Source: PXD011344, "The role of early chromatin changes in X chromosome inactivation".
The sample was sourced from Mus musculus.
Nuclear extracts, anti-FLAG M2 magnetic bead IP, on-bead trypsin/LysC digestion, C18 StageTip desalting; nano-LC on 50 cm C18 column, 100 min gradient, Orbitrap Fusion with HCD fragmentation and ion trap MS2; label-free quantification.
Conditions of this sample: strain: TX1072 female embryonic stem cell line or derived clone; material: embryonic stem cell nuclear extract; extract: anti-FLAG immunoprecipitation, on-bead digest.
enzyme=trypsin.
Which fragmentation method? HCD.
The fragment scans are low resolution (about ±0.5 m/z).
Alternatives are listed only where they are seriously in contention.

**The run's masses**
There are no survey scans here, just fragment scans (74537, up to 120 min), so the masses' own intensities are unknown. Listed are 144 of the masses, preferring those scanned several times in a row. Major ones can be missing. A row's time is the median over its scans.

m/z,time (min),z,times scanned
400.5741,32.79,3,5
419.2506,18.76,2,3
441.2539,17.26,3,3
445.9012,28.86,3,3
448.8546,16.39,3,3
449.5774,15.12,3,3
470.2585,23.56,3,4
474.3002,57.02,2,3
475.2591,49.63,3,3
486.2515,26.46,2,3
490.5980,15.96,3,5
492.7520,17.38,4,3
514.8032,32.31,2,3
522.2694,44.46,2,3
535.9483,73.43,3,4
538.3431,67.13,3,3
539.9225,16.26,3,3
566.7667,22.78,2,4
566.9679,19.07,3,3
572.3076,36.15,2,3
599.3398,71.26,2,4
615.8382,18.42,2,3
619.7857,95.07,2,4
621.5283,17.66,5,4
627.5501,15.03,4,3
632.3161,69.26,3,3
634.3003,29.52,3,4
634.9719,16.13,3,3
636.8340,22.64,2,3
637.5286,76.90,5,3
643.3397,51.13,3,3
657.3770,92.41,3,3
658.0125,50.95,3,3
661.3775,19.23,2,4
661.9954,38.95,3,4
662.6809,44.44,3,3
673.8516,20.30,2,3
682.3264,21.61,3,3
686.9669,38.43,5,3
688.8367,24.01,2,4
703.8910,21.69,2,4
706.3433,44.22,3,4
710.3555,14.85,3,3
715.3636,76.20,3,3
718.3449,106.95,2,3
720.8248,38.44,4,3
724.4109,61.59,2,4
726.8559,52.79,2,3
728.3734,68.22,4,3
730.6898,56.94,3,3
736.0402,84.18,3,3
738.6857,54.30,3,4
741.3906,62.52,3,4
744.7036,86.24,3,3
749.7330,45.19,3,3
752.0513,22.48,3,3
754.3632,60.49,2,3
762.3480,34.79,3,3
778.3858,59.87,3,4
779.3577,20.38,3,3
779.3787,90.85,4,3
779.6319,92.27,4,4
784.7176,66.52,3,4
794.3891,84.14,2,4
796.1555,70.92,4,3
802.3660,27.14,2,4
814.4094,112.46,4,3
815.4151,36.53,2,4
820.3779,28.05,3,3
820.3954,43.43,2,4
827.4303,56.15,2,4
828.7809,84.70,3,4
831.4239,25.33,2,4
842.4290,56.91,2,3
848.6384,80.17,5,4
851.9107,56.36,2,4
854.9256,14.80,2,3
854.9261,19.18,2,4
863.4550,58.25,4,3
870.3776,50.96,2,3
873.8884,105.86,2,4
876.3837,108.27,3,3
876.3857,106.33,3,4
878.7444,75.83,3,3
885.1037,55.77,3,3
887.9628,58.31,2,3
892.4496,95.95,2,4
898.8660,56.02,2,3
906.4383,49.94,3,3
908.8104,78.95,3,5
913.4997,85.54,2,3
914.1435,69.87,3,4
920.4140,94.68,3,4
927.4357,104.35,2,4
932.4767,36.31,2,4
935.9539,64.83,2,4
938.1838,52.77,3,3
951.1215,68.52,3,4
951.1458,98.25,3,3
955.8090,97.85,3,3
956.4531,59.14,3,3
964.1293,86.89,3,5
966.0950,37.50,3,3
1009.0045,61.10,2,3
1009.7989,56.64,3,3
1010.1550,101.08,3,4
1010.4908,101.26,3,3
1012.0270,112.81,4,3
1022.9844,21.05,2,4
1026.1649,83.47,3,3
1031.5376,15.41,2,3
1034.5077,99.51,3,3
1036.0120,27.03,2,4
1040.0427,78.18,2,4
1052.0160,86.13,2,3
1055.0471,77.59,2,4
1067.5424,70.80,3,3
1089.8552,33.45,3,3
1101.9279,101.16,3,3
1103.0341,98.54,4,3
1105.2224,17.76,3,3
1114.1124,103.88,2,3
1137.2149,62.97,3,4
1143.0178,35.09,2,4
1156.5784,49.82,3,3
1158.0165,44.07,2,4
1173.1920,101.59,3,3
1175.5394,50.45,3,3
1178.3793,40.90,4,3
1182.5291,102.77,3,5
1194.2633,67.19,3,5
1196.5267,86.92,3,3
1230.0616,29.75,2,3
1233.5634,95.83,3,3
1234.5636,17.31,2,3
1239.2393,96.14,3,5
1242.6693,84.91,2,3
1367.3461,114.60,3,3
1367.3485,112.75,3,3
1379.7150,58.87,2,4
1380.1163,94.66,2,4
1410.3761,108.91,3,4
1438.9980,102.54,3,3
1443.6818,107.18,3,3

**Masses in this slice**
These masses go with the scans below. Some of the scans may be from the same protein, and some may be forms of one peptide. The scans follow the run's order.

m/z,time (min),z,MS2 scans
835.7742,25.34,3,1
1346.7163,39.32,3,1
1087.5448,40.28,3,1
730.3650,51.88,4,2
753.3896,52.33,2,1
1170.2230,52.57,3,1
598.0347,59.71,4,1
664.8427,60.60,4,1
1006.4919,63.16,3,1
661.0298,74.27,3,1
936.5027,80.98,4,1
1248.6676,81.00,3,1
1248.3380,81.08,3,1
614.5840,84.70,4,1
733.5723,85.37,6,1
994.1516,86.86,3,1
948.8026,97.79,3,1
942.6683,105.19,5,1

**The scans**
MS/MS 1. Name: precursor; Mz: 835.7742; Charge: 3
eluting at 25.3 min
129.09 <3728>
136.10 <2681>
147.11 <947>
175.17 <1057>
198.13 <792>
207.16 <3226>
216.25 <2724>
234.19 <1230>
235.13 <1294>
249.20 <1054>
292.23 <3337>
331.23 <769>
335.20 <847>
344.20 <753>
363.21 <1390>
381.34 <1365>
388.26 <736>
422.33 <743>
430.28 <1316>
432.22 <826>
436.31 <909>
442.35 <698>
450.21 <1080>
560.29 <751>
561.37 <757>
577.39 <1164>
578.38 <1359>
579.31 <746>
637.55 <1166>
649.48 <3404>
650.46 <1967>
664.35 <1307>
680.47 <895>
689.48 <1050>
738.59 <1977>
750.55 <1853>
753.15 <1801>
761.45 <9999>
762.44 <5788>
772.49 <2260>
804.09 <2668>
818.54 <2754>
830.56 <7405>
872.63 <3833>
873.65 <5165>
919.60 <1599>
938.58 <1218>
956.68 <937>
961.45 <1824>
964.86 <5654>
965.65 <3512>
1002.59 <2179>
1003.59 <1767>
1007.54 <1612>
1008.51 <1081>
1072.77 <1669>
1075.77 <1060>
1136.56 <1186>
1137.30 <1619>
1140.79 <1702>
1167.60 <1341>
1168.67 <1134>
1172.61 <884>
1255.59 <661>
Proposed sequence: AYGASKPFGKPAGTGLLQPSGGTQSK (0.99)
Marked peaks:
129.09 <3728> (y1-H2O)
136.10 <2681> (imm Y)
147.11 <947> (y1)
175.17 <1057> (none)
198.13 <792> (none)
207.16 <3226> (a2)
216.25 <2724> (y2-H2O)
234.19 <1230> (y2)
235.13 <1294> (b2)
249.20 <1054> (none)
292.23 <3337> (b3)
331.23 <769> (none)
335.20 <847> (a4)
344.20 <753> (y3-H2O)
363.21 <1390> (b4)
381.34 <1365> (y8²⁺)
388.26 <736> (none)
422.33 <743> (a5)
430.28 <1316> (none)
432.22 <826> (b5-H2O)
436.31 <909> (none)
442.35 <698> (none)
450.21 <1080> (b5)
560.29 <751> (none)
561.37 <757> (b6-NH3)
577.39 <1164> (y6)
578.38 <1359> (b6)
579.31 <746> (none)
637.55 <1166> (y13²⁺)
649.48 <3404> (none)
650.46 <1967> (none)
664.35 <1307> (y7)
680.47 <895> (none)
689.48 <1050> (none)
738.59 <1977> (none)
750.55 <1853> (none)
753.15 <1801> (none)
761.45 <9999> (y8)
762.44 <5788> (y8 iso1)
772.49 <2260> (none)
804.09 <2668> (none)
818.54 <2754> (none)
830.56 <7405> (none)
872.63 <3833> (none)
873.65 <5165> (none)
919.60 <1599> (none)
938.58 <1218> (none)
956.68 <937> (none)
961.45 <1824> (none)
964.86 <5654> (y20²⁺)
965.65 <3512> (none)
1002.59 <2179> (y10)
1003.59 <1767> (y10 iso1)
1007.54 <1612> (b10)
1008.51 <1081> (b10 iso1)
1072.77 <1669> (none)
1075.77 <1060> (none)
1136.56 <1186> (b24²⁺ or y24²⁺)
1137.30 <1619> (none)
1140.79 <1702> (none)
1167.60 <1341> (none)
1168.67 <1134> (none)
1172.61 <884> (y12)
1255.59 <661> (y13-H2O)

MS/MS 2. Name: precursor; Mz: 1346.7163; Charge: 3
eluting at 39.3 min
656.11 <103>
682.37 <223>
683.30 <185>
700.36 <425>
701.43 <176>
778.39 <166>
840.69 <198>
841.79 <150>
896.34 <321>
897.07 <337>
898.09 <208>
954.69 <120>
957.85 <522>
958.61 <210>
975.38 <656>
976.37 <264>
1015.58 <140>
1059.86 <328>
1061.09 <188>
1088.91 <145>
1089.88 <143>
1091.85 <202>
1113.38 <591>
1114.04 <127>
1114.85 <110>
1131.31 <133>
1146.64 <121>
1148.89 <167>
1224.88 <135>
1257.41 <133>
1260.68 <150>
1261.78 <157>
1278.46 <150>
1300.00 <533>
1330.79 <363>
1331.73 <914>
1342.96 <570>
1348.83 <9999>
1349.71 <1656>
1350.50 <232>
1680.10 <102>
Proposed sequence: no confident match

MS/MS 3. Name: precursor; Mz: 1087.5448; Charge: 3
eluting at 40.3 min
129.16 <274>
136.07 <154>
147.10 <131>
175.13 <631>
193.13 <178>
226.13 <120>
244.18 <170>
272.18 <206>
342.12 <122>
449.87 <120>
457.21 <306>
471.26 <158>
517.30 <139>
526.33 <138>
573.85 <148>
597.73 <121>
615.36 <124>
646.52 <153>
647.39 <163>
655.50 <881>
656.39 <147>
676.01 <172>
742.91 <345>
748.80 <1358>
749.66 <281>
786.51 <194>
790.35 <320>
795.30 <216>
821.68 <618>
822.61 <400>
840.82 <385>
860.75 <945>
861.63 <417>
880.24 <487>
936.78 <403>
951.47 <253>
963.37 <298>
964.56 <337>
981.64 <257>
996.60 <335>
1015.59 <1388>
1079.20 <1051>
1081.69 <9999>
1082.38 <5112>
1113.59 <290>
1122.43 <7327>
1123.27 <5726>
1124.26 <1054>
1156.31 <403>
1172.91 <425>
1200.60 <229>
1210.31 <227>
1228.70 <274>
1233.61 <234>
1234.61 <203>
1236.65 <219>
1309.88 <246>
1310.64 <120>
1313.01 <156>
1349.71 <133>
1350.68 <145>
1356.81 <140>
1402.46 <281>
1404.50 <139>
Proposed sequence: QGRDANPTPTRDLPQPSLSPASLHSQGFER at M+1 (0.80)
Marked peaks:
129.16 <274> (none)
136.07 <154> (none)
147.10 <131> (none)
175.13 <631> (y1)
193.13 <178> (none)
226.13 <120> (none)
244.18 <170> (none)
272.18 <206> (none)
342.12 <122> (none)
449.87 <120> (none)
457.21 <306> (b4)
471.26 <158> (none)
517.30 <139> (none)
526.33 <138> (none)
573.85 <148> (none)
597.73 <121> (none)
615.36 <124> (none)
646.52 <153> (none)
647.39 <163> (none)
655.50 <881> (b12²⁺)
656.39 <147> (none)
676.01 <172> (none)
742.91 <345> (none)
748.80 <1358> (none)
749.66 <281> (none)
786.51 <194> (none)
790.35 <320> (none)
795.30 <216> (none)
821.68 <618> (none)
822.61 <400> (none)
840.82 <385> (none)
860.75 <945> (y7)
861.63 <417> (y7 iso1)
880.24 <487> (none)
936.78 <403> (none)
951.47 <253> (none)
963.37 <298> (none)
964.56 <337> (none)
981.64 <257> (none)
996.60 <335> (none)
1015.59 <1388> (none)
1079.20 <1051> (none)
1081.69 <9999> (parent-H2O³⁺)
1082.38 <5112> (none)
1113.59 <290> (y10-H2O)
1122.43 <7327> (none)
1123.27 <5726> (none)
1124.26 <1054> (none)
1156.31 <403> (none)
1172.91 <425> (none)
1200.60 <229> (none)
1210.31 <227> (none)
1228.70 <274> (y11)
1233.61 <234> (none)
1234.61 <203> (none)
1236.65 <219> (none)
1309.88 <246> (none)
1310.64 <120> (none)
1313.01 <156> (none)
1349.71 <133> (none)
1350.68 <145> (none)
1356.81 <140> (none)
1402.46 <281> (y26²⁺)
1404.50 <139> (none)

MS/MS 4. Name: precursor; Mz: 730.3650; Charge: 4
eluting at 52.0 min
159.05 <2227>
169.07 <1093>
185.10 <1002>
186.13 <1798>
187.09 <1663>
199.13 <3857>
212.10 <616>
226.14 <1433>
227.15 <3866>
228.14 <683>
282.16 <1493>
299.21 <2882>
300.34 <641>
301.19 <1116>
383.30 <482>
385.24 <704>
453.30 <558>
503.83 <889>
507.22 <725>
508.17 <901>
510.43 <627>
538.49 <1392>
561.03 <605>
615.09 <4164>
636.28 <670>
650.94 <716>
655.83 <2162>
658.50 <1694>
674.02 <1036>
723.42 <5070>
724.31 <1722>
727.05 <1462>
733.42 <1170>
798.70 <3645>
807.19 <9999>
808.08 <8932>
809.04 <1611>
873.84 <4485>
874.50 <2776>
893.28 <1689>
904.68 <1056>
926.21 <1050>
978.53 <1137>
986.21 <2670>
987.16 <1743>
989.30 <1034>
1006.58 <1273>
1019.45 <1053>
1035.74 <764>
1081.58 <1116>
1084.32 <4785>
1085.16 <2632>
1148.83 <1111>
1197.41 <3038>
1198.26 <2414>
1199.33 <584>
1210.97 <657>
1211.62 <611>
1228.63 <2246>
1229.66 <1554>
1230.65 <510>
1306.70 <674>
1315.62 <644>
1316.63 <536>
Proposed sequence: DANPTPTRDLPQPSLSPASLHSQGFER (0.90)
Marked peaks:
159.05 <2227> (a2)
169.07 <1093> (b2-H2O)
185.10 <1002> (none)
186.13 <1798> (none)
187.09 <1663> (none)
199.13 <3857> (none)
212.10 <616> (none)
226.14 <1433> (y3²⁺)
227.15 <3866> (none)
228.14 <683> (none)
282.16 <1493> (none)
299.21 <2882> (none)
300.34 <641> (none)
301.19 <1116> (b3)
383.30 <482> (none)
385.24 <704> (none)
453.30 <558> (none)
503.83 <889> (none)
507.22 <725> (none)
508.17 <901> (y4)
510.43 <627> (none)
538.49 <1392> (y15³⁺)
561.03 <605> (none)
615.09 <4164> (y11²⁺)
636.28 <670> (y5)
650.94 <716> (none)
655.83 <2162> (none)
658.50 <1694> (y12²⁺)
674.02 <1036> (none)
723.42 <5070> (y6)
724.31 <1722> (y6 iso1)
727.05 <1462> (none)
733.42 <1170> (none)
798.70 <3645> (none)
807.19 <9999> (y15²⁺)
808.08 <8932> (none)
809.04 <1611> (none)
873.84 <4485> (y24³⁺)
874.50 <2776> (none)
893.28 <1689> (none)
904.68 <1056> (none)
926.21 <1050> (none)
978.53 <1137> (none)
986.21 <2670> (none)
987.16 <1743> (none)
989.30 <1034> (none)
1006.58 <1273> (none)
1019.45 <1053> (none)
1035.74 <764> (none)
1081.58 <1116> (b10)
1084.32 <4785> (none)
1085.16 <2632> (none)
1148.83 <1111> (none)
1197.41 <3038> (b23-H2O²⁺)
1198.26 <2414> (none)
1199.33 <584> (none)
1210.97 <657> (y22²⁺)
1211.62 <611> (y11-NH3)
1228.63 <2246> (y11)
1229.66 <1554> (y11 iso1)
1230.65 <510> (none)
1306.70 <674> (b12)
1315.62 <644> (y12)
1316.63 <536> (y12 iso1)

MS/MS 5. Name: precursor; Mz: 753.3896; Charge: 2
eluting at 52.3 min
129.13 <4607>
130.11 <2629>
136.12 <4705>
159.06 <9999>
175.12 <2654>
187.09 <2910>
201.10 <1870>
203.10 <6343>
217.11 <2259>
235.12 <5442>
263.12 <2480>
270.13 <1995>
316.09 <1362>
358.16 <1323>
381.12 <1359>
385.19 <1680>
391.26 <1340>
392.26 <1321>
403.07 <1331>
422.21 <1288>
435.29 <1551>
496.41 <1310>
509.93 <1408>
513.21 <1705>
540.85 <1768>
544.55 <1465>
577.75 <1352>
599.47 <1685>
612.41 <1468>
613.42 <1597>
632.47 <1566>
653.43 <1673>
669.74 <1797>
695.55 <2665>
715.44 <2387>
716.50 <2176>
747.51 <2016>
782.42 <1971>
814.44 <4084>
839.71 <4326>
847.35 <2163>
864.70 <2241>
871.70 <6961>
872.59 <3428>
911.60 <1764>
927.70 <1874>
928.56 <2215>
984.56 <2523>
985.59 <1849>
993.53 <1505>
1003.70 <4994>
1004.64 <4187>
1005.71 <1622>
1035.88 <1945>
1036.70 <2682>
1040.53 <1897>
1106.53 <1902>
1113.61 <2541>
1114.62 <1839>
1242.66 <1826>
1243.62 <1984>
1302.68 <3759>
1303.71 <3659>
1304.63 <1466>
Proposed sequence: VYEEGLVQRLDPS at M+1 (0.99)
Marked peaks:
129.13 <4607> (none)
130.11 <2629> (none)
136.12 <4705> (imm Y)
159.06 <9999> (none)
175.12 <2654> (none)
187.09 <2910> (none)
201.10 <1870> (none)
203.10 <6343> (y2)
217.11 <2259> (none)
235.12 <5442> (a2)
263.12 <2480> (b2)
270.13 <1995> (none)
316.09 <1362> (none)
358.16 <1323> (y6²⁺)
381.12 <1359> (none)
385.19 <1680> (none)
391.26 <1340> (none)
392.26 <1321> (none)
403.07 <1331> (none)
422.21 <1288> (none)
435.29 <1551> (none)
496.41 <1310> (none)
509.93 <1408> (none)
513.21 <1705> (none)
540.85 <1768> (none)
544.55 <1465> (none)
577.75 <1352> (none)
599.47 <1685> (none)
612.41 <1468> (none)
613.42 <1597> (none)
632.47 <1566> (none)
653.43 <1673> (none)
669.74 <1797> (none)
695.55 <2665> (none)
715.44 <2387> (y6)
716.50 <2176> (none)
747.51 <2016> (none)
782.42 <1971> (none)
814.44 <4084> (y7)
839.71 <4326> (none)
847.35 <2163> (none)
864.70 <2241> (none)
871.70 <6961> (none)
872.59 <3428> (none)
911.60 <1764> (none)
927.70 <1874> (none)
928.56 <2215> (none)
984.56 <2523> (y9)
985.59 <1849> (y9 iso1)
993.53 <1505> (none)
1003.70 <4994> (none)
1004.64 <4187> (none)
1005.71 <1622> (none)
1035.88 <1945> (none)
1036.70 <2682> (none)
1040.53 <1897> (none)
1106.53 <1902> (none)
1113.61 <2541> (y10)
1114.62 <1839> (y10 iso1)
1242.66 <1826> (y11)
1243.62 <1984> (none)
1302.68 <3759> (b11)
1303.71 <3659> (b11 iso1)
1304.63 <1466> (none)

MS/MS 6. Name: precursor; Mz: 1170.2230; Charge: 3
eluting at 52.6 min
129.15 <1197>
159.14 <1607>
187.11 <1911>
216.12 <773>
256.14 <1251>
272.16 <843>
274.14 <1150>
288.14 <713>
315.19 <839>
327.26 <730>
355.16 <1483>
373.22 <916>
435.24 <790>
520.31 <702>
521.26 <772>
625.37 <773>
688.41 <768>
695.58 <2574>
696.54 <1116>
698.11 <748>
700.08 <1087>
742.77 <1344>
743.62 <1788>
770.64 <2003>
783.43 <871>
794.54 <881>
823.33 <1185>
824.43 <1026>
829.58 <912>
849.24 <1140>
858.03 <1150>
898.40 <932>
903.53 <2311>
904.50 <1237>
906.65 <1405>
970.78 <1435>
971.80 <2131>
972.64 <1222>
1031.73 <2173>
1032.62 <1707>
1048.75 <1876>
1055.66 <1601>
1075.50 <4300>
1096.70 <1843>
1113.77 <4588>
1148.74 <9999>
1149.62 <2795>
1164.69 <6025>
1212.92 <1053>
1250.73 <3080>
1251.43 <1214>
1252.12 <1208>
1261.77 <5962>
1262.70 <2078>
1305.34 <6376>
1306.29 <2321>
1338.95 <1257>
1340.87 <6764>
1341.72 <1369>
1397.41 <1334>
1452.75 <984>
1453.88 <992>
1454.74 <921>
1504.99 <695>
Proposed sequence: SVSVQTNLASPEPHLHPSQSEDLGACAQFESSR (0.99)
Marked peaks:
129.15 <1197> (none)
159.14 <1607> (a2)
187.11 <1911> (b2)
216.12 <773> (none)
256.14 <1251> (b3-H2O)
272.16 <843> (none)
274.14 <1150> (b3)
288.14 <713> (none)
315.19 <839> (none)
327.26 <730> (none)
355.16 <1483> (b4-H2O)
373.22 <916> (b4)
435.24 <790> (none)
520.31 <702> (none)
521.26 <772> (none)
625.37 <773> (y5)
688.41 <768> (none)
695.58 <2574> (none)
696.54 <1116> (none)
698.11 <748> (none)
700.08 <1087> (b20³⁺)
742.77 <1344> (b21³⁺)
743.62 <1788> (none)
770.64 <2003> (none)
783.43 <871> (none)
794.54 <881> (none)
823.33 <1185> (none)
824.43 <1026> (none)
829.58 <912> (b8)
849.24 <1140> (none)
858.03 <1150> (y16²⁺)
898.40 <932> (none)
903.53 <2311> (none)
904.50 <1237> (none)
906.65 <1405> (y17²⁺)
970.78 <1435> (none)
971.80 <2131> (none)
972.64 <1222> (none)
1031.73 <2173> (y19²⁺)
1032.62 <1707> (none)
1048.75 <1876> (none)
1055.66 <1601> (y10)
1075.50 <4300> (none)
1096.70 <1843> (none)
1113.77 <4588> (b21²⁺)
1148.74 <9999> (y21²⁺)
1149.62 <2795> (none)
1164.69 <6025> (none)
1212.92 <1053> (y22²⁺)
1250.73 <3080> (none)
1251.43 <1214> (none)
1252.12 <1208> (none)
1261.77 <5962> (y23²⁺)
1262.70 <2078> (none)
1305.34 <6376> (y24²⁺)
1306.29 <2321> (none)
1338.95 <1257> (none)
1340.87 <6764> (y25²⁺)
1341.72 <1369> (none)
1397.41 <1334> (y26²⁺)
1452.75 <984> (none)
1453.88 <992> (none)
1454.74 <921> (none)
1504.99 <695> (y28²⁺)

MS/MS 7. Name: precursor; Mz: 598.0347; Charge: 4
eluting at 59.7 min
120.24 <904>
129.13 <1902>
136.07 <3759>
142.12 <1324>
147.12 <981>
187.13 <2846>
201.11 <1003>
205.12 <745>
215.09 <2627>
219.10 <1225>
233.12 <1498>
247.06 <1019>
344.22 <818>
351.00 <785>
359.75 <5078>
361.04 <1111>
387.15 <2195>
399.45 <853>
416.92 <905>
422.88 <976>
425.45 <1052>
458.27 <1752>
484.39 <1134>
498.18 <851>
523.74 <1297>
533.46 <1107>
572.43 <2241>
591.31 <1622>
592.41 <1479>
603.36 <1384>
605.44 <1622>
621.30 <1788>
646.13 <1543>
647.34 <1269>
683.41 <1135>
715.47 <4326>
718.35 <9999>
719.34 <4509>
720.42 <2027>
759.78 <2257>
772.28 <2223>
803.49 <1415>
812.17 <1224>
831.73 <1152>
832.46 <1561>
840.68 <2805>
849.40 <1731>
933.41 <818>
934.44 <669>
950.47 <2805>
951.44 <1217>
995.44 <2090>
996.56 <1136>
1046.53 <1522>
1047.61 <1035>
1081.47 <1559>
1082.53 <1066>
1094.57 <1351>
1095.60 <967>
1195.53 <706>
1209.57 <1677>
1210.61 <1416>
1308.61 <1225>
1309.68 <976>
Proposed sequence: LTFLNRGEDYVMTMPYAHCK (0.99)
Marked peaks:
120.24 <904> (imm F)
129.13 <1902> (y1-H2O)
136.07 <3759> (imm Y)
142.12 <1324> (none)
147.12 <981> (y1)
187.13 <2846> (a2)
201.11 <1003> (none)
205.12 <745> (none)
215.09 <2627> (b2)
219.10 <1225> (none)
233.12 <1498> (y2-NH3)
247.06 <1019> (none)
344.22 <818> (b3-H2O)
351.00 <785> (none)
359.75 <5078> (y6²⁺)
361.04 <1111> (none)
387.15 <2195> (y3)
399.45 <853> (none)
416.92 <905> (none)
422.88 <976> (none)
425.45 <1052> (y7²⁺)
458.27 <1752> (y4)
484.39 <1134> (none)
498.18 <851> (none)
523.74 <1297> (b9²⁺)
533.46 <1107> (none)
572.43 <2241> (none)
591.31 <1622> (none)
592.41 <1479> (none)
603.36 <1384> (none)
605.44 <1622> (b10²⁺)
621.30 <1788> (y5)
646.13 <1543> (none)
647.34 <1269> (none)
683.41 <1135> (none)
715.47 <4326> (none)
718.35 <9999> (y6)
719.34 <4509> (y6 iso1)
720.42 <2027> (none)
759.78 <2257> (none)
772.28 <2223> (none)
803.49 <1415> (none)
812.17 <1224> (none)
831.73 <1152> (none)
832.46 <1561> (none)
840.68 <2805> (none)
849.40 <1731> (y7)
933.41 <818> (y8-NH3)
934.44 <669> (none)
950.47 <2805> (y8)
951.44 <1217> (y8 iso1)
995.44 <2090> (none)
996.56 <1136> (none)
1046.53 <1522> (b9)
1047.61 <1035> (b9 iso1)
1081.47 <1559> (y9)
1082.53 <1066> (y9 iso1)
1094.57 <1351> (none)
1095.60 <967> (none)
1195.53 <706> (none)
1209.57 <1677> (b10)
1210.61 <1416> (b10 iso1)
1308.61 <1225> (b11)
1309.68 <976> (b11 iso1)

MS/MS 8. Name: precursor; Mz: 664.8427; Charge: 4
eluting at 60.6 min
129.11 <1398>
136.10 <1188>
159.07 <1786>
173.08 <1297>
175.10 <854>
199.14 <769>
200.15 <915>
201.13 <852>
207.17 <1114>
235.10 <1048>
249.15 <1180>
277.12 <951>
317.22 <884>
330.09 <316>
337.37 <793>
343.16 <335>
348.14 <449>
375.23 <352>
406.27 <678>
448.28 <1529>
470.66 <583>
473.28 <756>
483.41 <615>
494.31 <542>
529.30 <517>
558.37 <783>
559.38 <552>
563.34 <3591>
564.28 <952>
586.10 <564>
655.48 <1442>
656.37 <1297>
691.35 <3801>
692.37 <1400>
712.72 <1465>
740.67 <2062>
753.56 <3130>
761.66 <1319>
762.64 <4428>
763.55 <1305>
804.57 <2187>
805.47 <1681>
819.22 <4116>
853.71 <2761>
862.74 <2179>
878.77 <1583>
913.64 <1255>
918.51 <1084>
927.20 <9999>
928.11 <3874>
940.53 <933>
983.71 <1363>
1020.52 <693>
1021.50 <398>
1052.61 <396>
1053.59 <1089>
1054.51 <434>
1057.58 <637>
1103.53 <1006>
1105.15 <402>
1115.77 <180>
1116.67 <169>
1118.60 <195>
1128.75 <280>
Proposed sequence: RTENGVGNPRVELTLSELQDMAAR (0.99)
Marked peaks:
129.11 <1398> (a1)
136.10 <1188> (none)
159.07 <1786> (y3²⁺)
173.08 <1297> (none)
175.10 <854> (y1)
199.14 <769> (none)
200.15 <915> (none)
201.13 <852> (none)
207.17 <1114> (none)
235.10 <1048> (none)
249.15 <1180> (none)
277.12 <951> (none)
317.22 <884> (y3)
330.09 <316> (none)
337.37 <793> (none)
343.16 <335> (none)
348.14 <449> (none)
375.23 <352> (none)
406.27 <678> (none)
448.28 <1529> (y4)
470.66 <583> (none)
473.28 <756> (a4)
483.41 <615> (b4-H2O)
494.31 <542> (none)
529.30 <517> (none)
558.37 <783> (b5)
559.38 <552> (none)
563.34 <3591> (y5)
564.28 <952> (y5 iso1)
586.10 <564> (none)
655.48 <1442> (b12²⁺)
656.37 <1297> (none)
691.35 <3801> (y6)
692.37 <1400> (y6 iso1)
712.72 <1465> (none)
740.67 <2062> (none)
753.56 <3130> (b14-H2O²⁺)
761.66 <1319> (none)
762.64 <4428> (b14²⁺)
763.55 <1305> (none)
804.57 <2187> (y7)
805.47 <1681> (none)
819.22 <4116> (b15²⁺)
853.71 <2761> (b16-H2O²⁺)
862.74 <2179> (b16²⁺)
878.77 <1583> (none)
913.64 <1255> (none)
918.51 <1084> (none)
927.20 <9999> (b17²⁺)
928.11 <3874> (none)
940.53 <933> (none)
983.71 <1363> (b18²⁺)
1020.52 <693> (y9)
1021.50 <398> (y9 iso1)
1052.61 <396> (none)
1053.59 <1089> (a10)
1054.51 <434> (none)
1057.58 <637> (none)
1103.53 <1006> (none)
1105.15 <402> (b20²⁺)
1115.77 <180> (none)
1116.67 <169> (none)
1118.60 <195> (none)
1128.75 <280> (none)

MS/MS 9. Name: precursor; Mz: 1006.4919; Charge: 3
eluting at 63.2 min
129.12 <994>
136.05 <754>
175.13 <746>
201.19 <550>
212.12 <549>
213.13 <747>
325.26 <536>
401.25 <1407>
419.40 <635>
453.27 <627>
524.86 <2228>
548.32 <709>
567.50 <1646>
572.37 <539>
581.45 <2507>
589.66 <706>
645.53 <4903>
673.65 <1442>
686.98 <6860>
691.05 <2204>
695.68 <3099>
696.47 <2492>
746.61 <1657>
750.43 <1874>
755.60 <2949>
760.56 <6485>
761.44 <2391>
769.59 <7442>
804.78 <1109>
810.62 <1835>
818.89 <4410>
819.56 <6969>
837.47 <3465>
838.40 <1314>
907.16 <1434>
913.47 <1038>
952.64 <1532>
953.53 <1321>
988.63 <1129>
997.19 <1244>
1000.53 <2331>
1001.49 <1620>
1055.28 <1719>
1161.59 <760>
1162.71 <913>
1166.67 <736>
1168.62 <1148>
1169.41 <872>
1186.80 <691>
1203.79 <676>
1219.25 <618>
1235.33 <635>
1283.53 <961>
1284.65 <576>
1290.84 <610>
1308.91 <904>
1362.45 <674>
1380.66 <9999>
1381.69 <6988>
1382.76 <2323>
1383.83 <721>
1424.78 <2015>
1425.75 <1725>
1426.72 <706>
Proposed sequence: RPSGSQHSPNLQTFVPDTDGTVFFPER at M+1 (0.98)
Marked peaks:
129.12 <994> (a1)
136.05 <754> (none)
175.13 <746> (y1)
201.19 <550> (y3²⁺)
212.12 <549> (none)
213.13 <747> (none)
325.26 <536> (none)
401.25 <1407> (y3)
419.40 <635> (b8²⁺)
453.27 <627> (none)
524.86 <2228> (b10²⁺)
548.32 <709> (y4)
567.50 <1646> (none)
572.37 <539> (none)
581.45 <2507> (b11²⁺)
589.66 <706> (none)
645.53 <4903> (b12²⁺)
673.65 <1442> (none)
686.98 <6860> (b13-H2O²⁺)
691.05 <2204> (y12²⁺)
695.68 <3099> (y5 or b13²⁺)
696.47 <2492> (none)
746.61 <1657> (none)
750.43 <1874> (b7)
755.60 <2949> (none)
760.56 <6485> (b14-H2O²⁺)
761.44 <2391> (none)
769.59 <7442> (b14²⁺)
804.78 <1109> (none)
810.62 <1835> (none)
818.89 <4410> (b15²⁺)
819.56 <6969> (none)
837.47 <3465> (b8)
838.40 <1314> (b8 iso1)
907.16 <1434> (none)
913.47 <1038> (none)
952.64 <1532> (y8)
953.53 <1321> (none)
988.63 <1129> (none)
997.19 <1244> (none)
1000.53 <2331> (parent-H2O³⁺)
1001.49 <1620> (none)
1055.28 <1719> (none)
1161.59 <760> (none)
1162.71 <913> (none)
1166.67 <736> (none)
1168.62 <1148> (y10)
1169.41 <872> (none)
1186.80 <691> (none)
1203.79 <676> (none)
1219.25 <618> (none)
1235.33 <635> (b23²⁺)
1283.53 <961> (y11)
1284.65 <576> (y11 iso1)
1290.84 <610> (none)
1308.91 <904> (b24²⁺)
1362.45 <674> (none)
1380.66 <9999> (y12)
1381.69 <6988> (y12 iso1)
1382.76 <2323> (none)
1383.83 <721> (none)
1424.78 <2015> (none)
1425.75 <1725> (none)
1426.72 <706> (none)

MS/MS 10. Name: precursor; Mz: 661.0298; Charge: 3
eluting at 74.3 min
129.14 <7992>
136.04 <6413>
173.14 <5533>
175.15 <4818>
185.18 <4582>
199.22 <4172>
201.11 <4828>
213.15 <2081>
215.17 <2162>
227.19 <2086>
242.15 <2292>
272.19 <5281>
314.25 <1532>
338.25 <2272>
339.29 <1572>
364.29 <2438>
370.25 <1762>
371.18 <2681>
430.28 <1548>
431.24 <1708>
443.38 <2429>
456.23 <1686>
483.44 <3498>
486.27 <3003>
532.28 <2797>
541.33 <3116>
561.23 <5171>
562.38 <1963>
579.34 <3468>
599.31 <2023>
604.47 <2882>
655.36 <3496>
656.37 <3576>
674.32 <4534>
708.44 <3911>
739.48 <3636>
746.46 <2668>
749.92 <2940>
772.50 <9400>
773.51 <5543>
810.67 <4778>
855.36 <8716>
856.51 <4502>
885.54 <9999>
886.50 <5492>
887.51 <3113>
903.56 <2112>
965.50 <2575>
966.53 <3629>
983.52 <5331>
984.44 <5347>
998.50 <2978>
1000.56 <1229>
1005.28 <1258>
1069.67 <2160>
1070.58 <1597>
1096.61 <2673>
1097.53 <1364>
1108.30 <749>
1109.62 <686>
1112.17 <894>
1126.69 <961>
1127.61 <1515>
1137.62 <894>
Proposed sequence: KGLESGTVLIQFEQLYR (0.99)
Marked peaks:
129.14 <7992> (none)
136.04 <6413> (imm Y)
173.14 <5533> (none)
175.15 <4818> (y1)
185.18 <4582> (none)
199.22 <4172> (none)
201.11 <4828> (none)
213.15 <2081> (none)
215.17 <2162> (none)
227.19 <2086> (none)
242.15 <2292> (none)
272.19 <5281> (none)
314.25 <1532> (none)
338.25 <2272> (y2)
339.29 <1572> (none)
364.29 <2438> (none)
370.25 <1762> (none)
371.18 <2681> (none)
430.28 <1548> (none)
431.24 <1708> (none)
443.38 <2429> (b9²⁺)
456.23 <1686> (none)
483.44 <3498> (none)
486.27 <3003> (none)
532.28 <2797> (none)
541.33 <3116> (none)
561.23 <5171> (none)
562.38 <1963> (none)
579.34 <3468> (y4)
599.31 <2023> (none)
604.47 <2882> (none)
655.36 <3496> (none)
656.37 <3576> (b7-NH3)
674.32 <4534> (none)
708.44 <3911> (y5)
739.48 <3636> (none)
746.46 <2668> (none)
749.92 <2940> (none)
772.50 <9400> (b8)
773.51 <5543> (b8 iso1)
810.67 <4778> (none)
855.36 <8716> (y6)
856.51 <4502> (y6 iso1)
885.54 <9999> (b9)
886.50 <5492> (b9 iso1)
887.51 <3113> (none)
903.56 <2112> (none)
965.50 <2575> (y7-H2O)
966.53 <3629> (none)
983.52 <5331> (y7)
984.44 <5347> (none)
998.50 <2978> (b10)
1000.56 <1229> (none)
1005.28 <1258> (none)
1069.67 <2160> (none)
1070.58 <1597> (none)
1096.61 <2673> (y8)
1097.53 <1364> (y8 iso1)
1108.30 <749> (none)
1109.62 <686> (b11-NH3)
1112.17 <894> (none)
1126.69 <961> (b11)
1127.61 <1515> (none)
1137.62 <894> (none)

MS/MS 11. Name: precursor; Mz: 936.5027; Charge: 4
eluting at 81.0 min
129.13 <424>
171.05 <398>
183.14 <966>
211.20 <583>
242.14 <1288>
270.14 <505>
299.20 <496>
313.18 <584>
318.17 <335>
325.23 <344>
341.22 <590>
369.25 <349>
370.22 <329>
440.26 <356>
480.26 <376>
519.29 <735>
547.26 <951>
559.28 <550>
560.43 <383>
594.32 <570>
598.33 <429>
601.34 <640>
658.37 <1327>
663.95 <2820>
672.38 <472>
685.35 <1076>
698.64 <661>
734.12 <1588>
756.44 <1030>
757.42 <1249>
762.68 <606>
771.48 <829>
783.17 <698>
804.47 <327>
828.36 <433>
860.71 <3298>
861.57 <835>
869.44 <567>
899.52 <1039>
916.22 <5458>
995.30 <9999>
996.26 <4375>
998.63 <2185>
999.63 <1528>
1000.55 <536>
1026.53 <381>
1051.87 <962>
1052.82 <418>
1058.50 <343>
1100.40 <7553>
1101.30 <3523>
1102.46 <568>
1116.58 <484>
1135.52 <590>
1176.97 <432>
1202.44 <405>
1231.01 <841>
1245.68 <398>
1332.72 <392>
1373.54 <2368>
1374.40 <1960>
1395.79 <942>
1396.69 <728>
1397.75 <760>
Proposed sequence: VAAVGPYIQVPSTGGFPLPGDPVKPQSLTIASSAAHGR (0.99)
Marked peaks:
129.13 <424> (none)
171.05 <398> (b2)
183.14 <966> (none)
211.20 <583> (none)
242.14 <1288> (b3)
270.14 <505> (none)
299.20 <496> (none)
313.18 <584> (none)
318.17 <335> (none)
325.23 <344> (none)
341.22 <590> (b4)
369.25 <349> (y3)
370.22 <329> (none)
440.26 <356> (y4)
480.26 <376> (none)
519.29 <735> (none)
547.26 <951> (none)
559.28 <550> (none)
560.43 <383> (none)
594.32 <570> (none)
598.33 <429> (y6)
601.34 <640> (none)
658.37 <1327> (b7)
663.95 <2820> (y20³⁺)
672.38 <472> (none)
685.35 <1076> (y7)
698.64 <661> (y14²⁺)
734.12 <1588> (y22³⁺)
756.44 <1030> (y8)
757.42 <1249> (none)
762.68 <606> (y15²⁺)
771.48 <829> (b8)
783.17 <698> (none)
804.47 <327> (none)
828.36 <433> (none)
860.71 <3298> (y17²⁺)
861.57 <835> (none)
869.44 <567> (y9)
899.52 <1039> (b9)
916.22 <5458> (y28³⁺)
995.30 <9999> (y20²⁺)
996.26 <4375> (none)
998.63 <2185> (b10)
999.63 <1528> (b10 iso1)
1000.55 <536> (none)
1026.53 <381> (none)
1051.87 <962> (y21²⁺)
1052.82 <418> (none)
1058.50 <343> (none)
1100.40 <7553> (y22²⁺)
1101.30 <3523> (none)
1102.46 <568> (none)
1116.58 <484> (none)
1135.52 <590> (none)
1176.97 <432> (none)
1202.44 <405> (y24²⁺)
1231.01 <841> (y25²⁺)
1245.68 <398> (none)
1332.72 <392> (none)
1373.54 <2368> (y28²⁺)
1374.40 <1960> (none)
1395.79 <942> (y14)
1396.69 <728> (y14 iso1)
1397.75 <760> (b15)

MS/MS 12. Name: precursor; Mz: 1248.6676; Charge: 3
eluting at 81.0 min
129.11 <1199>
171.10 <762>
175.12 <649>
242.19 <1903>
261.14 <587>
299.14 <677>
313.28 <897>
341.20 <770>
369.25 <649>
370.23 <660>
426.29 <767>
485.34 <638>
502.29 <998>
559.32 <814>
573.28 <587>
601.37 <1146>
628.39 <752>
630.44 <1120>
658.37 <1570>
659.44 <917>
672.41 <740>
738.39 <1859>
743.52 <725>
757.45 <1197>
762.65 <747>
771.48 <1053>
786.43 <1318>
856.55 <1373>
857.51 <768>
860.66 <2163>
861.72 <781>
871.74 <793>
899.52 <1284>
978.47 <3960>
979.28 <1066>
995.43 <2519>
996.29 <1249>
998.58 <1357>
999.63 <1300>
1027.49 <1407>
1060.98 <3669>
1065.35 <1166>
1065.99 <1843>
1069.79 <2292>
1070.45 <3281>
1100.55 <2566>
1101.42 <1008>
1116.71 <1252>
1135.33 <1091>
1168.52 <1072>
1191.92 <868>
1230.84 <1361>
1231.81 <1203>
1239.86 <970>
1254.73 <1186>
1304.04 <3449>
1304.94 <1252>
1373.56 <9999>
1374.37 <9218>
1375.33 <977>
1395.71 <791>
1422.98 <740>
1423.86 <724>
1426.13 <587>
Proposed sequence: VAAVGPYIQVPSTGGFPLPGDPVKPQSLTIASSAAHGR at M+1 (0.25); or VAAVGPYIQVPSTGGFPLPGDPVKPQ[Deamidated]SLTIASSAAHGR (0.10)
Marked peaks under the best match:
129.11 <1199> (none)
171.10 <762> (b2)
175.12 <649> (y1)
242.19 <1903> (b3)
261.14 <587> (none)
299.14 <677> (none)
313.28 <897> (a4)
341.20 <770> (b4)
369.25 <649> (y3)
370.23 <660> (a5)
426.29 <767> (none)
485.34 <638> (none)
502.29 <998> (none)
559.32 <814> (none)
573.28 <587> (none)
601.37 <1146> (none)
628.39 <752> (none)
630.44 <1120> (a7)
658.37 <1570> (b7)
659.44 <917> (none)
672.41 <740> (none)
738.39 <1859> (y8-H2O)
743.52 <725> (a8)
757.45 <1197> (none)
762.65 <747> (y15²⁺)
771.48 <1053> (b8)
786.43 <1318> (none)
856.55 <1373> (none)
857.51 <768> (none)
860.66 <2163> (y17²⁺)
861.72 <781> (none)
871.74 <793> (none)
899.52 <1284> (b9)
978.47 <3960> (none)
979.28 <1066> (none)
995.43 <2519> (y20²⁺)
996.29 <1249> (none)
998.58 <1357> (b10)
999.63 <1300> (none)
1027.49 <1407> (none)
1060.98 <3669> (b22²⁺)
1065.35 <1166> (none)
1065.99 <1843> (none)
1069.79 <2292> (none)
1070.45 <3281> (none)
1100.55 <2566> (y22²⁺)
1101.42 <1008> (none)
1116.71 <1252> (none)
1135.33 <1091> (y34³⁺)
1168.52 <1072> (none)
1191.92 <868> (y36³⁺)
1230.84 <1361> (y25²⁺)
1231.81 <1203> (none)
1239.86 <970> (none)
1254.73 <1186> (none)
1304.04 <3449> (none)
1304.94 <1252> (none)
1373.56 <9999> (y28²⁺)
1374.37 <9218> (none)
1375.33 <977> (none)
1395.71 <791> (y14)
1422.98 <740> (y29²⁺)
1423.86 <724> (none)
1426.13 <587> (none)

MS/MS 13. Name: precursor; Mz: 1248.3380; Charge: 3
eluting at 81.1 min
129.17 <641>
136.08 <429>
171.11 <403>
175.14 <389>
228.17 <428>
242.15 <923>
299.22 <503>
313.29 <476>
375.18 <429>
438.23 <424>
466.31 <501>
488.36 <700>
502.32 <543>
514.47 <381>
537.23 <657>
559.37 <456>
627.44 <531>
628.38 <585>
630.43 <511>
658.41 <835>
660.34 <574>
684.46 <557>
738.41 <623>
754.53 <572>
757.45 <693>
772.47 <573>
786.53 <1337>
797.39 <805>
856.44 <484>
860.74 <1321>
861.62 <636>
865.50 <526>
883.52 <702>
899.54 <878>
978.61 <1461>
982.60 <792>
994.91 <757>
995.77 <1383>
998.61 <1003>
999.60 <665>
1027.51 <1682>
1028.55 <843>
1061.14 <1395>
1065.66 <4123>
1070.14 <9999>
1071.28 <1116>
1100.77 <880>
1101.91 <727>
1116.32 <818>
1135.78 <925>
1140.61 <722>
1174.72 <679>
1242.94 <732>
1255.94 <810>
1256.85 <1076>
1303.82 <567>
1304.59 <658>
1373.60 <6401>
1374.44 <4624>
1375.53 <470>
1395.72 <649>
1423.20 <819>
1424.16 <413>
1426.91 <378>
Same neutral mass as scan 11, at another charge and at about the same time. The peaks in common include scan 11's b2, b3, b7, b9, b10, y14, y17²⁺ and y28²⁺.
Proposed sequence: VAAVGPYIQVPSTGGFPLPGDPVKPQSLTIASSAAHGR (0.90)
Marked peaks:
129.17 <641> (none)
136.08 <429> (imm Y)
171.11 <403> (b2)
175.14 <389> (y1)
228.17 <428> (none)
242.15 <923> (b3)
299.22 <503> (none)
313.29 <476> (a4)
375.18 <429> (none)
438.23 <424> (none)
466.31 <501> (none)
488.36 <700> (none)
502.32 <543> (none)
514.47 <381> (none)
537.23 <657> (none)
559.37 <456> (none)
627.44 <531> (none)
628.38 <585> (none)
630.43 <511> (a7)
658.41 <835> (b7)
660.34 <574> (none)
684.46 <557> (none)
738.41 <623> (y8-H2O)
754.53 <572> (none)
757.45 <693> (none)
772.47 <573> (none)
786.53 <1337> (none)
797.39 <805> (none)
856.44 <484> (none)
860.74 <1321> (y17²⁺)
861.62 <636> (none)
865.50 <526> (none)
883.52 <702> (none)
899.54 <878> (b9)
978.61 <1461> (none)
982.60 <792> (none)
994.91 <757> (none)
995.77 <1383> (none)
998.61 <1003> (b10)
999.60 <665> (b10 iso1)
1027.51 <1682> (none)
1028.55 <843> (none)
1061.14 <1395> (b22²⁺)
1065.66 <4123> (y11-H2O)
1070.14 <9999> (none)
1071.28 <1116> (none)
1100.77 <880> (none)
1101.91 <727> (none)
1116.32 <818> (y33³⁺)
1135.78 <925> (none)
1140.61 <722> (none)
1174.72 <679> (b24²⁺)
1242.94 <732> (none)
1255.94 <810> (none)
1256.85 <1076> (none)
1303.82 <567> (none)
1304.59 <658> (none)
1373.60 <6401> (y28²⁺)
1374.44 <4624> (none)
1375.53 <470> (none)
1395.72 <649> (y14)
1423.20 <819> (y29²⁺)
1424.16 <413> (none)
1426.91 <378> (none)

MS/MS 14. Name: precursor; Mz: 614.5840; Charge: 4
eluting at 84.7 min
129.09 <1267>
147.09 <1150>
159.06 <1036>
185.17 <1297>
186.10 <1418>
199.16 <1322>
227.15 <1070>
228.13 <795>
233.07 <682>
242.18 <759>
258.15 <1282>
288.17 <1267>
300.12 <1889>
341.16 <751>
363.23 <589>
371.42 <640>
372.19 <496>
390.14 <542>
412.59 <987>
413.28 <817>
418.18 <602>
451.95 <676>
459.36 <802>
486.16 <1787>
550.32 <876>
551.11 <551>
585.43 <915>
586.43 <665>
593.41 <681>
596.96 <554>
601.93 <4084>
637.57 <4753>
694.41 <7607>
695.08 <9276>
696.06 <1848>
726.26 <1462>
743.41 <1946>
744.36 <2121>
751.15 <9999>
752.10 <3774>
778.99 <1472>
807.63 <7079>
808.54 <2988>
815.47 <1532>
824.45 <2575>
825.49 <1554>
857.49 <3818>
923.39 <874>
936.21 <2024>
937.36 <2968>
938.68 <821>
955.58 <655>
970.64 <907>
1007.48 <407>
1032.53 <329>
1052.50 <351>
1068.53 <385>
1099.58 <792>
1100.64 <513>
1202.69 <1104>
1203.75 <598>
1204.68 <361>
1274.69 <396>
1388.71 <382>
Proposed sequence: NGQWVGTVLLNACEIIERPSKK (0.99)
Marked peaks:
129.09 <1267> (y1-H2O)
147.09 <1150> (y1)
159.06 <1036> (imm W)
185.17 <1297> (none)
186.10 <1418> (none)
199.16 <1322> (none)
227.15 <1070> (none)
228.13 <795> (none)
233.07 <682> (none)
242.18 <759> (none)
258.15 <1282> (y2-NH3)
288.17 <1267> (none)
300.12 <1889> (b3)
341.16 <751> (none)
363.23 <589> (none)
371.42 <640> (none)
372.19 <496> (none)
390.14 <542> (none)
412.59 <987> (none)
413.28 <817> (none)
418.18 <602> (none)
451.95 <676> (none)
459.36 <802> (y4)
486.16 <1787> (b4)
550.32 <876> (y9²⁺)
551.11 <551> (none)
585.43 <915> (none)
586.43 <665> (none)
593.41 <681> (none)
596.96 <554> (none)
601.93 <4084> (y10²⁺)
637.57 <4753> (y11²⁺)
694.41 <7607> (y12²⁺)
695.08 <9276> (none)
696.06 <1848> (none)
726.26 <1462> (b7-NH3)
743.41 <1946> (b7 or b14²⁺)
744.36 <2121> (y6)
751.15 <9999> (y13²⁺)
752.10 <3774> (none)
778.99 <1472> (none)
807.63 <7079> (y14²⁺)
808.54 <2988> (none)
815.47 <1532> (none)
824.45 <2575> (b8-H2O)
825.49 <1554> (b8-H2O iso1)
857.49 <3818> (y7)
923.39 <874> (none)
936.21 <2024> (y17²⁺)
937.36 <2968> (none)
938.68 <821> (none)
955.58 <655> (b9)
970.64 <907> (y8)
1007.48 <407> (none)
1032.53 <329> (none)
1052.50 <351> (none)
1068.53 <385> (b10)
1099.58 <792> (y9)
1100.64 <513> (y9 iso1)
1202.69 <1104> (y10)
1203.75 <598> (y10 iso1)
1204.68 <361> (none)
1274.69 <396> (none)
1388.71 <382> (none)

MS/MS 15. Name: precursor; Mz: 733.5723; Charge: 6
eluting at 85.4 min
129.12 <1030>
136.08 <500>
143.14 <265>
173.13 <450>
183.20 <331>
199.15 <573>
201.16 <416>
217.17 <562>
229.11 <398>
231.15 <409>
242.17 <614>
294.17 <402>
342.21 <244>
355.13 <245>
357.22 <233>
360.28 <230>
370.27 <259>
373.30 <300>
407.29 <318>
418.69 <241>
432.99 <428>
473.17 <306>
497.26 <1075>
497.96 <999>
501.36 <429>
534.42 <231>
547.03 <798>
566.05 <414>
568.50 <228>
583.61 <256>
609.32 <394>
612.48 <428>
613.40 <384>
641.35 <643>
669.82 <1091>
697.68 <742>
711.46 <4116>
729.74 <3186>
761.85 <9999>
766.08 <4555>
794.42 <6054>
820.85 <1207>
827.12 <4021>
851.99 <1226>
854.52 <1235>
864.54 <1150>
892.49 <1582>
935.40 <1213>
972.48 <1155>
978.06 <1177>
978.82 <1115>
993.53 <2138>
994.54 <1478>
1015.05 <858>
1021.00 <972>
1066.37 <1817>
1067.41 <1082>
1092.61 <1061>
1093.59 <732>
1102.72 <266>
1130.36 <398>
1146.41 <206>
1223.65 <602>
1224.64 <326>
Proposed sequence: VGHLSEGAIEVMIQQENTSIKPILQVINIRPISTGNRSPR at M+1 (0.80)
Marked peaks:
129.12 <1030> (a2)
136.08 <500> (none)
143.14 <265> (none)
173.13 <450> (none)
183.20 <331> (none)
199.15 <573> (none)
201.16 <416> (none)
217.17 <562> (none)
229.11 <398> (none)
231.15 <409> (none)
242.17 <614> (none)
294.17 <402> (b3)
342.21 <244> (y3-NH3)
355.13 <245> (none)
357.22 <233> (none)
360.28 <230> (none)
370.27 <259> (none)
373.30 <300> (none)
407.29 <318> (b4)
418.69 <241> (none)
432.99 <428> (b9²⁺)
473.17 <306> (none)
497.26 <1075> (b10²⁺ or y4-H2O)
497.96 <999> (none)
501.36 <429> (none)
534.42 <231> (none)
547.03 <798> (b11²⁺)
566.05 <414> (none)
568.50 <228> (none)
583.61 <256> (none)
609.32 <394> (none)
612.48 <428> (none)
613.40 <384> (none)
641.35 <643> (none)
669.82 <1091> (none)
697.68 <742> (none)
711.46 <4116> (none)
729.74 <3186> (none)
761.85 <9999> (none)
766.08 <4555> (none)
794.42 <6054> (none)
820.85 <1207> (y22³⁺)
827.12 <4021> (none)
851.99 <1226> (none)
854.52 <1235> (y23³⁺)
864.54 <1150> (b9)
892.49 <1582> (y24³⁺)
935.40 <1213> (y25³⁺)
972.48 <1155> (none)
978.06 <1177> (y26³⁺)
978.82 <1115> (none)
993.53 <2138> (b10)
994.54 <1478> (b10 iso1)
1015.05 <858> (none)
1021.00 <972> (y27³⁺)
1066.37 <1817> (y19²⁺)
1067.41 <1082> (none)
1092.61 <1061> (b11)
1093.59 <732> (b11 iso1)
1102.72 <266> (none)
1130.36 <398> (y20²⁺)
1146.41 <206> (none)
1223.65 <602> (none)
1224.64 <326> (none)

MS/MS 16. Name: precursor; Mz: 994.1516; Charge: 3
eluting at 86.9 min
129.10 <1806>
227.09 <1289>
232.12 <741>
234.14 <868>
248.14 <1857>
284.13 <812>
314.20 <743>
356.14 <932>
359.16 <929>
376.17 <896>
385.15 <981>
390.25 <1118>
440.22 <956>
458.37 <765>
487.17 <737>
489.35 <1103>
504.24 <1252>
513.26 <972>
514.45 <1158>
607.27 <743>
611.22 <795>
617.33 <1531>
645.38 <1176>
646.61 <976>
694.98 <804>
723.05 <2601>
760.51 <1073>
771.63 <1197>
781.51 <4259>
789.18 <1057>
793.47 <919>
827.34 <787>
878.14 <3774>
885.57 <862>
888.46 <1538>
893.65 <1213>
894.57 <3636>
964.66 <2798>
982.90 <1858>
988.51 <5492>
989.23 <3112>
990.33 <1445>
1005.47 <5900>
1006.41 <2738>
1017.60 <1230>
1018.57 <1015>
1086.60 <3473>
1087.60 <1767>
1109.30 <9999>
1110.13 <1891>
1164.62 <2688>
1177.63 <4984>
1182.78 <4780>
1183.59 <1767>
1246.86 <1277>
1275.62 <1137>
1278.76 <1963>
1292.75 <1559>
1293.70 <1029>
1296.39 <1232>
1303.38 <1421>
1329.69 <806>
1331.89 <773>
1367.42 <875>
Proposed sequence: FSDTRPWDPLNDMIQFEKDGVIQTK (0.99)
Marked peaks:
129.10 <1806> (y1-H2O)
227.09 <1289> (none)
232.12 <741> (none)
234.14 <868> (none)
248.14 <1857> (y2)
284.13 <812> (none)
314.20 <743> (y6-H2O²⁺)
356.14 <932> (none)
359.16 <929> (y3-NH3)
376.17 <896> (y3)
385.15 <981> (none)
390.25 <1118> (none)
440.22 <956> (none)
458.37 <765> (none)
487.17 <737> (none)
489.35 <1103> (y4)
504.24 <1252> (none)
513.26 <972> (y13³⁺)
514.45 <1158> (none)
607.27 <743> (b5)
611.22 <795> (none)
617.33 <1531> (none)
645.38 <1176> (y6)
646.61 <976> (none)
694.98 <804> (none)
723.05 <2601> (b12²⁺)
760.51 <1073> (y7)
771.63 <1197> (none)
781.51 <4259> (none)
789.18 <1057> (none)
793.47 <919> (none)
827.34 <787> (none)
878.14 <3774> (y22³⁺)
885.57 <862> (none)
888.46 <1538> (y8)
893.65 <1213> (none)
894.57 <3636> (none)
964.66 <2798> (none)
982.90 <1858> (b16²⁺)
988.51 <5492> (none)
989.23 <3112> (none)
990.33 <1445> (none)
1005.47 <5900> (b8)
1006.41 <2738> (b8 iso1)
1017.60 <1230> (y9)
1018.57 <1015> (y9 iso1)
1086.60 <3473> (none)
1087.60 <1767> (none)
1109.30 <9999> (none)
1110.13 <1891> (none)
1164.62 <2688> (y10)
1177.63 <4984> (none)
1182.78 <4780> (none)
1183.59 <1767> (none)
1246.86 <1277> (b21²⁺)
1275.62 <1137> (y11-NH3)
1278.76 <1963> (none)
1292.75 <1559> (y11)
1293.70 <1029> (y11 iso1)
1296.39 <1232> (none)
1303.38 <1421> (b22²⁺)
1329.69 <806> (b11)
1331.89 <773> (none)
1367.42 <875> (b23²⁺)

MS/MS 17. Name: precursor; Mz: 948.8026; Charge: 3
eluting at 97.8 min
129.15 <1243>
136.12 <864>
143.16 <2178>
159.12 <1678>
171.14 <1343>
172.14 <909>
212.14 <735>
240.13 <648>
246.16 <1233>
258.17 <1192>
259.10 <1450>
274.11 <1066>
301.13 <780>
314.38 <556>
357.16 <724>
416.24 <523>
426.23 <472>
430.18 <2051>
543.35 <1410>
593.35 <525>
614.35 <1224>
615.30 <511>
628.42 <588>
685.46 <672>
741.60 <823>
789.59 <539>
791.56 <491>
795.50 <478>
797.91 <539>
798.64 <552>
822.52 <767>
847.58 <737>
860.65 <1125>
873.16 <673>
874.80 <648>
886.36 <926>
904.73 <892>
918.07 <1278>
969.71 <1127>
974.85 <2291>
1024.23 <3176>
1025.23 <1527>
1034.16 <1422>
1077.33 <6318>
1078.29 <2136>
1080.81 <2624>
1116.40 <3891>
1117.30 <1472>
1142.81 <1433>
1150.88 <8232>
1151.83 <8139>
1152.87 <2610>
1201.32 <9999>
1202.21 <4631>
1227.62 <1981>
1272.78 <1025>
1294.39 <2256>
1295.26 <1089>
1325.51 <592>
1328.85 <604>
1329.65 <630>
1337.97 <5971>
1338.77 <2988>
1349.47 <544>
Proposed sequence: AVSWTFSEENVIREFNLNELYQR (0.99)
Marked peaks:
129.15 <1243> (none)
136.12 <864> (imm Y)
143.16 <2178> (a2)
159.12 <1678> (imm W)
171.14 <1343> (b2)
172.14 <909> (none)
212.14 <735> (none)
240.13 <648> (b3-H2O)
246.16 <1233> (none)
258.17 <1192> (b3)
259.10 <1450> (none)
274.11 <1066> (none)
301.13 <780> (none)
314.38 <556> (none)
357.16 <724> (none)
416.24 <523> (a4)
426.23 <472> (b4-H2O)
430.18 <2051> (none)
543.35 <1410> (none)
593.35 <525> (none)
614.35 <1224> (none)
615.30 <511> (none)
628.42 <588> (none)
685.46 <672> (none)
741.60 <823> (y11²⁺)
789.59 <539> (none)
791.56 <491> (none)
795.50 <478> (none)
797.91 <539> (y12²⁺)
798.64 <552> (none)
822.52 <767> (y6)
847.58 <737> (y13²⁺)
860.65 <1125> (none)
873.16 <673> (none)
874.80 <648> (none)
886.36 <926> (none)
904.73 <892> (y14²⁺)
918.07 <1278> (none)
969.71 <1127> (none)
974.85 <2291> (none)
1024.23 <3176> (none)
1025.23 <1527> (none)
1034.16 <1422> (none)
1077.33 <6318> (y17²⁺)
1078.29 <2136> (none)
1080.81 <2624> (none)
1116.40 <3891> (none)
1117.30 <1472> (none)
1142.81 <1433> (none)
1150.88 <8232> (y18²⁺)
1151.83 <8139> (none)
1152.87 <2610> (none)
1201.32 <9999> (y19²⁺)
1202.21 <4631> (none)
1227.62 <1981> (none)
1272.78 <1025> (none)
1294.39 <2256> (y20²⁺)
1295.26 <1089> (none)
1325.51 <592> (y10)
1328.85 <604> (y21-H2O²⁺)
1329.65 <630> (none)
1337.97 <5971> (y21²⁺)
1338.77 <2988> (none)
1349.47 <544> (none)

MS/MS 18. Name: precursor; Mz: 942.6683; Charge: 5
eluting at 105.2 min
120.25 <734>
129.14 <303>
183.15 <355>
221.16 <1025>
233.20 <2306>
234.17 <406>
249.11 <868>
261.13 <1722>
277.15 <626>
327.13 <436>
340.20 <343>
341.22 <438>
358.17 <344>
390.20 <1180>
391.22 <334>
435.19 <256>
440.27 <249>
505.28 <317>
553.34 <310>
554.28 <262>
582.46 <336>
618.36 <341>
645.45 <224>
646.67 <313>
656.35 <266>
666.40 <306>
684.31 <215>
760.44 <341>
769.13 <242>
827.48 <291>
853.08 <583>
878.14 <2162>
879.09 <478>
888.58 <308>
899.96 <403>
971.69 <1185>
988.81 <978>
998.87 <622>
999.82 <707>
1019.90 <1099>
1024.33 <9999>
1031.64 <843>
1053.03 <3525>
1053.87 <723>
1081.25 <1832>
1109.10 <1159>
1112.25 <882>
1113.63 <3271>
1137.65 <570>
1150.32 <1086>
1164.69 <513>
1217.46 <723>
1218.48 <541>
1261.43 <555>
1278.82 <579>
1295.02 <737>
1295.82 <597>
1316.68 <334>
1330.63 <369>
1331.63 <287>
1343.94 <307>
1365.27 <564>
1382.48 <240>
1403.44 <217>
Against scan 16, this peptide measures about 1728.87 Da heavier. Shared peaks include that scan's y6, y7, y8, y10 and y22³⁺.
Proposed sequence: LFELDPLTGEWHYKFSDTRPWDPLNDMIQFEKDGVIQTK (0.90)
Marked peaks:
120.25 <734> (imm F)
129.14 <303> (y1-H2O)
183.15 <355> (none)
221.16 <1025> (none)
233.20 <2306> (a2)
234.17 <406> (none)
249.11 <868> (none)
261.13 <1722> (b2)
277.15 <626> (none)
327.13 <436> (none)
340.20 <343> (none)
341.22 <438> (none)
358.17 <344> (none)
390.20 <1180> (b3)
391.22 <334> (b3 iso1)
435.19 <256> (none)
440.27 <249> (none)
505.28 <317> (none)
553.34 <310> (none)
554.28 <262> (none)
582.46 <336> (none)
618.36 <341> (b5)
645.45 <224> (y6)
646.67 <313> (none)
656.35 <266> (none)
666.40 <306> (none)
684.31 <215> (none)
760.44 <341> (y7)
769.13 <242> (y13²⁺)
827.48 <291> (none)
853.08 <583> (none)
878.14 <2162> (y22³⁺)
879.09 <478> (none)
888.58 <308> (y8)
899.96 <403> (none)
971.69 <1185> (none)
988.81 <978> (y17²⁺ or y25-NH3³⁺)
998.87 <622> (none)
999.82 <707> (none)
1019.90 <1099> (none)
1024.33 <9999> (none)
1031.64 <843> (none)
1053.03 <3525> (none)
1053.87 <723> (none)
1081.25 <1832> (none)
1109.10 <1159> (none)
1112.25 <882> (none)
1113.63 <3271> (none)
1137.65 <570> (none)
1150.32 <1086> (none)
1164.69 <513> (y10)
1217.46 <723> (none)
1218.48 <541> (none)
1261.43 <555> (none)
1278.82 <579> (none)
1295.02 <737> (none)
1295.82 <597> (none)
1316.68 <334> (none)
1330.63 <369> (none)
1331.63 <287> (none)
1343.94 <307> (none)
1365.27 <564> (none)
1382.48 <240> (none)
1403.44 <217> (none)

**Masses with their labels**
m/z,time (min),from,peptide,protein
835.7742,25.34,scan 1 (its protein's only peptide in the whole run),AYGASKPFGKPAGTGLLQPSGGTQSK,Rpa1 (rests on one peptide)
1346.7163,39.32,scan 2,not assigned,-
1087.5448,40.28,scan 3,QGRDANPTPTRDLPQPSLSPASLHSQGFER at M+1 (uncertain),"Osbpl8, if the peptide is right"
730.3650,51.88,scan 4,DANPTPTRDLPQPSLSPASLHSQGFER,Osbpl8
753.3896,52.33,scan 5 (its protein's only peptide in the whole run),VYEEGLVQRLDPS at M+1,Ptpn3 (rests on one peptide)
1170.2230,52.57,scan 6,SVSVQTNLASPEPHLHPSQSEDLGACAQFESSR,Arhgap39
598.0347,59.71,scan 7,LTFLNRGEDYVMTMPYAHCK,Osbpl8
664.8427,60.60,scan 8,RTENGVGNPRVELTLSELQDMAAR,Ppp1r13b
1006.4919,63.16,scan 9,RPSGSQHSPNLQTFVPDTDGTVFFPER at M+1,Arhgap39
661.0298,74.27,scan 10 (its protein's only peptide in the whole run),KGLESGTVLIQFEQLYR,Ptpn3 (rests on one peptide)
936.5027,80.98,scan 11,VAAVGPYIQVPSTGGFPLPGDPVKPQSLTIASSAAHGR,Ppp1r13b
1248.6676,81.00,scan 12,VAAVGPYIQVPSTGGFPLPGDPVKPQSLTIASSAAHGR at M+1 (only a guess),"Ppp1r13b, if the peptide is right"
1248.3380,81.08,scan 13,VAAVGPYIQVPSTGGFPLPGDPVKPQSLTIASSAAHGR,Ppp1r13b
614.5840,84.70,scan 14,NGQWVGTVLLNACEIIERPSKK,Osbpl8
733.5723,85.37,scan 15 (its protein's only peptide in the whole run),VGHLSEGAIEVMIQQENTSIKPILQVINIRPISTGNRSPR at M+1 (uncertain),"Rpa1, if the peptide is right (rests on one peptide)"
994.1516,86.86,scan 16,FSDTRPWDPLNDMIQFEKDGVIQTK,Osbpl8
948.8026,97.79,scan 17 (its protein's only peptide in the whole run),AVSWTFSEENVIREFNLNELYQR,Tmx2 (rests on one peptide)
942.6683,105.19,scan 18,LFELDPLTGEWHYKFSDTRPWDPLNDMIQFEKDGVIQTK,Osbpl8

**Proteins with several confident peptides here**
- Scans 4, 7, 14, 16 and 18: 5 peptides of Oxysterol-binding protein-related protein 8 (Osbpl8, B9EJ86). These scans cover residues 50-76, 184-205, 557-576 and 731-769 of its 889 residues. Scan 3 may belong here too.
- Scans 5 and 10: 2 peptides of Tyrosine-protein phosphatase non-receptor type 3 (Ptpn3, A2ALK8). These scans cover residues 639-655 and 901-913 of its 913 residues.
- Scans 6 and 9: 2 peptides of Rho GTPase-activating protein 39 (Arhgap39, P59281). These scans cover residues 240-266 and 628-660 of its 1107 residues.
- Scans 8, 11 and 13: 2 peptides of Apoptosis-stimulating of p53 protein 1 (Ppp1r13b, Q62415). These scans cover residues 114-137 and 343-380 of its 1087 residues. Scan 12 may belong here too.